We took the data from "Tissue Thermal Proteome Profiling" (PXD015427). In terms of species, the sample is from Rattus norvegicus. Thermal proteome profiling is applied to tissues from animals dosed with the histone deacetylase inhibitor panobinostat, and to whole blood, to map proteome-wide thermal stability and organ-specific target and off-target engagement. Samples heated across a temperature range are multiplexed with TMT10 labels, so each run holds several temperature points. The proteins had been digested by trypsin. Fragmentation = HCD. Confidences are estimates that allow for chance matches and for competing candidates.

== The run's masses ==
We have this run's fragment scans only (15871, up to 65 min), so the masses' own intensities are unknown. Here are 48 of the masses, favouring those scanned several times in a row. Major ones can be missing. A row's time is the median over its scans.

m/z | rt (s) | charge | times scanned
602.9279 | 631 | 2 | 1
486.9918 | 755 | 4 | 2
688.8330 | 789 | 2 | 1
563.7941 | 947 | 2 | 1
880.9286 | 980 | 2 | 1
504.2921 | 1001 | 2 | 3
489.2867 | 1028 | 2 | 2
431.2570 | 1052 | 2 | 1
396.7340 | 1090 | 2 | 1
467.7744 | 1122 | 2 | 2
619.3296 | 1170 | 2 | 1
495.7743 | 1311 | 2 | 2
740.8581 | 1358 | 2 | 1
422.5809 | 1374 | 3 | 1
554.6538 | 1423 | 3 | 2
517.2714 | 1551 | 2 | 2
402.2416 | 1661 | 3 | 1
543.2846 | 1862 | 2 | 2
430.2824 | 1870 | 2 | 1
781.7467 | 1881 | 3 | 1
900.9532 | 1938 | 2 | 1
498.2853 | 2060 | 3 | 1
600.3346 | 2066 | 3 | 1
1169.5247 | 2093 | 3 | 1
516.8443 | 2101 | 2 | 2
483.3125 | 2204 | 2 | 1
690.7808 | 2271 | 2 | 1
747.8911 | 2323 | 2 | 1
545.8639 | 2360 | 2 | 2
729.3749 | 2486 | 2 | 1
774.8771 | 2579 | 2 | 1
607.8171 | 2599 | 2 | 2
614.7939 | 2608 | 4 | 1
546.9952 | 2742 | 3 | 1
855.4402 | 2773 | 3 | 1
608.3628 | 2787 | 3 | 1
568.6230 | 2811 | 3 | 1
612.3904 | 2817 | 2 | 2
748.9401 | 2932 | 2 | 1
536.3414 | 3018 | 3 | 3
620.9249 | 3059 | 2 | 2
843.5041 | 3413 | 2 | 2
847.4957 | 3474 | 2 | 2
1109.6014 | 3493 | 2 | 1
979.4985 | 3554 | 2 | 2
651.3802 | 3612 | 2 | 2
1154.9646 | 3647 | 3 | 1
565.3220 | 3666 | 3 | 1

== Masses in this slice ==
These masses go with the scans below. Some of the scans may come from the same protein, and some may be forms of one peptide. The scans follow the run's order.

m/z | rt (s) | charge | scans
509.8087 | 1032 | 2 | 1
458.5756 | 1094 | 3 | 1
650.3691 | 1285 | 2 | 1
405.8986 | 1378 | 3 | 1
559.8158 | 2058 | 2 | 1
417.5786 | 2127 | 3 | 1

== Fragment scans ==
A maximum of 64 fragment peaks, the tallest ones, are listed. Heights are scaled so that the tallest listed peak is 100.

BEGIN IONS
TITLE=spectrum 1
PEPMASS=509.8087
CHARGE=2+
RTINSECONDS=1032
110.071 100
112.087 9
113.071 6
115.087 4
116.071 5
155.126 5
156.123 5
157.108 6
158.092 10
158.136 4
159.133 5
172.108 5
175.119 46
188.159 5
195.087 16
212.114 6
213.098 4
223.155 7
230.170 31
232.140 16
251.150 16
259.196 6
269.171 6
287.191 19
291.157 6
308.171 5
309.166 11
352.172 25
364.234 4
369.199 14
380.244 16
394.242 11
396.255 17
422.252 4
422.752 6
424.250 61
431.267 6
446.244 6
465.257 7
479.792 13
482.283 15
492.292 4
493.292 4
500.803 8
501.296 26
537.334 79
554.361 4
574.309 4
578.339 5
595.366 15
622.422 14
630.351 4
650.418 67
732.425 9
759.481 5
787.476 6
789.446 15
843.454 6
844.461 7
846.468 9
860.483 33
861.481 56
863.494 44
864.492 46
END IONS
Peptide call: [+229.1629]-GHLLHGR
How sure: 99%
Ions assigned: 110.071 [immonium H], 112.087 [immonium R-NH3], 157.108 [y1-H2O], 158.092 [y1-NH3], 175.119 [y1], 195.087 [int(HG)], 223.155 [int(HL-CO)], 230.170 [intact tag], 232.140 [y2], 251.150 [int(HL)], 259.196 [a1], 287.191 [b1], 308.171 [int(LHG)], 352.172 [y3-NH3], 364.234 [int(HLL)], 369.199 [y3], 394.242 [b5²⁺], 396.255 [a2], 422.752 [b6²⁺], 424.250 [b2], 465.257 [y4-NH3], 482.283 [y4], 500.803 [precursor-H2O²⁺], 501.296 [precursor-NH3²⁺], 537.334 [b3], 578.339 [y5-NH3], 595.366 [y5], 622.422 [a4], 650.418 [b4], 732.425 [y6], 759.481 [a5], 787.476 [b5]

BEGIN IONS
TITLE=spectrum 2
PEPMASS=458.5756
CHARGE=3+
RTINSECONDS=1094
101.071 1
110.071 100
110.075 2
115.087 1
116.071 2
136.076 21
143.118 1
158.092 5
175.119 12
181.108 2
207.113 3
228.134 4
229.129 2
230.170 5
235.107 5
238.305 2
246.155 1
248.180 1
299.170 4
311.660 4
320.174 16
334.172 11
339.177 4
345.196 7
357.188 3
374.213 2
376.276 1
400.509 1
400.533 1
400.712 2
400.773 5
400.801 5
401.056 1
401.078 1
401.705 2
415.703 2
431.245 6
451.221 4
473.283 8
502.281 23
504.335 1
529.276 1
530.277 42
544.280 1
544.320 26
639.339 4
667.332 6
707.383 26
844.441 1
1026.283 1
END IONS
Peptide call: [+229.1629]-DNAHYAVQAR
How sure: 99%
Ions assigned: 101.071 [immonium Q], 110.071 [immonium H], 136.076 [immonium Y], 158.092 [y1-NH3], 175.119 [y1], 207.113 [int(YA-CO)], 228.134 [int(VQ)], 229.129 [y2-NH3], 230.170 [intact tag], 235.107 [int(YA)], 246.155 [y2], 299.170 [int(AVQ)], 334.172 [b4²⁺], 345.196 [b1], 357.188 [y3-NH3], 374.213 [y3], 415.703 [b5²⁺], 431.245 [a2], 451.221 [b6²⁺], 473.283 [y4], 502.281 [a3], 530.277 [b3], 544.320 [y5], 639.339 [a4], 667.332 [b4], 707.383 [y6], 844.441 [y7]

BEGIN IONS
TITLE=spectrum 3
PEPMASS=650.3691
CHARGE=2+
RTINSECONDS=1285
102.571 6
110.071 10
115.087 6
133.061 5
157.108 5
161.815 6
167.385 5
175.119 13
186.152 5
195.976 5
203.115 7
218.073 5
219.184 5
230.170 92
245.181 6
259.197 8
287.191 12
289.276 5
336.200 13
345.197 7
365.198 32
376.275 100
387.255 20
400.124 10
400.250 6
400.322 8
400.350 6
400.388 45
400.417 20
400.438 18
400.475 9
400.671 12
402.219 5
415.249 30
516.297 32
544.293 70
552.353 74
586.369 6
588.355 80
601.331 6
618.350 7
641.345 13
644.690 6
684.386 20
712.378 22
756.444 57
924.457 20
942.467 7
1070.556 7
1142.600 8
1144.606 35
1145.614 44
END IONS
Peptide call: [+229.1629]-GQEPAPDK[+229.1629]
How sure: 98%
Ions assigned: 230.170 [intact tag], 259.197 [a1], 287.191 [b1], 376.275 [y1], 387.255 [a2], 415.249 [b2], 516.297 [a3], 544.293 [b3], 588.355 [y3], 641.345 [b4], 684.386 [a5], 712.378 [b5], 756.444 [y5], 924.457 [b7]

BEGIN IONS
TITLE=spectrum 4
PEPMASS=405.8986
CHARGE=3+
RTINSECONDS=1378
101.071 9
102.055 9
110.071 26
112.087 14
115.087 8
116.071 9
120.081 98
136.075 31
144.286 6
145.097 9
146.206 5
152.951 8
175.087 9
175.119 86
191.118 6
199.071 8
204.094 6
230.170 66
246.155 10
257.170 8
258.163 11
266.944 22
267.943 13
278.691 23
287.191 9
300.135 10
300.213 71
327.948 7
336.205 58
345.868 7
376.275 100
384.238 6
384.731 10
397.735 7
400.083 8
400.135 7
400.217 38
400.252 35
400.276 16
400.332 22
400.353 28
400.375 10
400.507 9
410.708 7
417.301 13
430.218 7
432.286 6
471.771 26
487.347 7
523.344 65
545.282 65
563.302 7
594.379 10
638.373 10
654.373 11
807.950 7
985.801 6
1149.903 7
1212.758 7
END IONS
Peptide call: no confident match

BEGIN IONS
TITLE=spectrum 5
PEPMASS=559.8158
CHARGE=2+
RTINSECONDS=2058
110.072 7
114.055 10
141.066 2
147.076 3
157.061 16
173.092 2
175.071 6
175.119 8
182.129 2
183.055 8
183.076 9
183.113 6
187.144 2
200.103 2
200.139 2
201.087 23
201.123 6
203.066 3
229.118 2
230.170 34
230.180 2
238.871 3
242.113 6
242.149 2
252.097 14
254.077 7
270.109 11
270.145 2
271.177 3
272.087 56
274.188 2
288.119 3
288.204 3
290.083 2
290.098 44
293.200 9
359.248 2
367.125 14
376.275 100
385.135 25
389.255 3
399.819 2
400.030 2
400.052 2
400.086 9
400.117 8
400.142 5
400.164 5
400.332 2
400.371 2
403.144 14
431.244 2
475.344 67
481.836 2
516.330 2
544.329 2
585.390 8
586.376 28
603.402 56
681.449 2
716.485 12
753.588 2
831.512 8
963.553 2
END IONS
Peptide call: [+42.0106]-ASSDIQVK[+229.1629]
How sure: 99%
Ions assigned: 114.055 [b1], 147.076 [int(SS-CO)], 157.061 [int(SS-H2O)], 173.092 [a2], 175.071 [int(SS)], 183.076 [b2-H2O], 201.087 [b2], 201.123 [int(DI-CO)], 203.066 [int(SD)], 229.118 [int(DI)], 230.170 [intact tag], 242.149 [int(IQ)], 270.109 [b3-H2O], 272.087 [int(SSD-H2O)], 288.119 [b3], 290.098 [int(SSD)], 359.248 [y1-NH3], 376.275 [y1], 385.135 [b4-H2O], 403.144 [b4], 475.344 [y2], 585.390 [y3-H2O], 586.376 [y3-NH3], 603.402 [y3], 716.485 [y4], 831.512 [y5]

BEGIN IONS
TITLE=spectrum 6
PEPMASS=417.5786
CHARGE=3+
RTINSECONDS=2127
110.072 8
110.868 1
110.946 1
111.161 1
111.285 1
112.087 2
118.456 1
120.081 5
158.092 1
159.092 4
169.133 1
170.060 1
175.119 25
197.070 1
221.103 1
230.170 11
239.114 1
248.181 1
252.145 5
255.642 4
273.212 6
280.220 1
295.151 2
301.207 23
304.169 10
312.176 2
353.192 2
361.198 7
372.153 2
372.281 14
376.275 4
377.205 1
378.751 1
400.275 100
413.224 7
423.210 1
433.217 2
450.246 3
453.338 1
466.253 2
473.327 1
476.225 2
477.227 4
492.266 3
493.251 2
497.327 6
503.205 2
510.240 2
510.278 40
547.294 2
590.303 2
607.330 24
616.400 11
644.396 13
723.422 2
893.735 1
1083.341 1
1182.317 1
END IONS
Peptide call: [+229.1629]-AVPFPPTHR
How sure: 99%
Ions assigned: 110.072 [immonium H], 112.087 [immonium R-NH3], 120.081 [immonium F], 158.092 [y1-NH3], 175.119 [y1], 221.103 [int(TH-H2O)], 230.170 [intact tag], 239.114 [int(TH)], 255.642 [y4²⁺], 273.212 [a1], 295.151 [y2-NH3], 301.207 [b1], 304.169 [y5²⁺], 312.176 [y2], 372.281 [a2], 400.275 [b2], 413.224 [y3], 433.217 [int(PPTH)], 492.266 [y4-H2O], 493.251 [y4-NH3], 497.327 [b3], 510.278 [y4], 590.303 [y5-NH3], 607.330 [y5], 616.400 [a4], 644.396 [b4]

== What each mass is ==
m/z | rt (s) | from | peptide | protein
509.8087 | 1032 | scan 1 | [+229.1629]-GHLLHGR | Asah1
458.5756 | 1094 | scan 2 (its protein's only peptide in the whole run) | [+229.1629]-DNAHYAVQAR | RCG42940 (A6JZS6) (rests on one peptide)
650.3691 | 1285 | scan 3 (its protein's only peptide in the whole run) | [+229.1629]-GQEPAPDK[+229.1629] | Galnt18 (rests on one peptide)
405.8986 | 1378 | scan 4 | unassigned | -
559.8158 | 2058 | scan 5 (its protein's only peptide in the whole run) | [+42.0106]-ASSDIQVK[+229.1629] | Stmn1 (rests on one peptide)
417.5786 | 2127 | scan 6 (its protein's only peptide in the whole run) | [+229.1629]-AVPFPPTHR | Ppp3cb (rests on one peptide)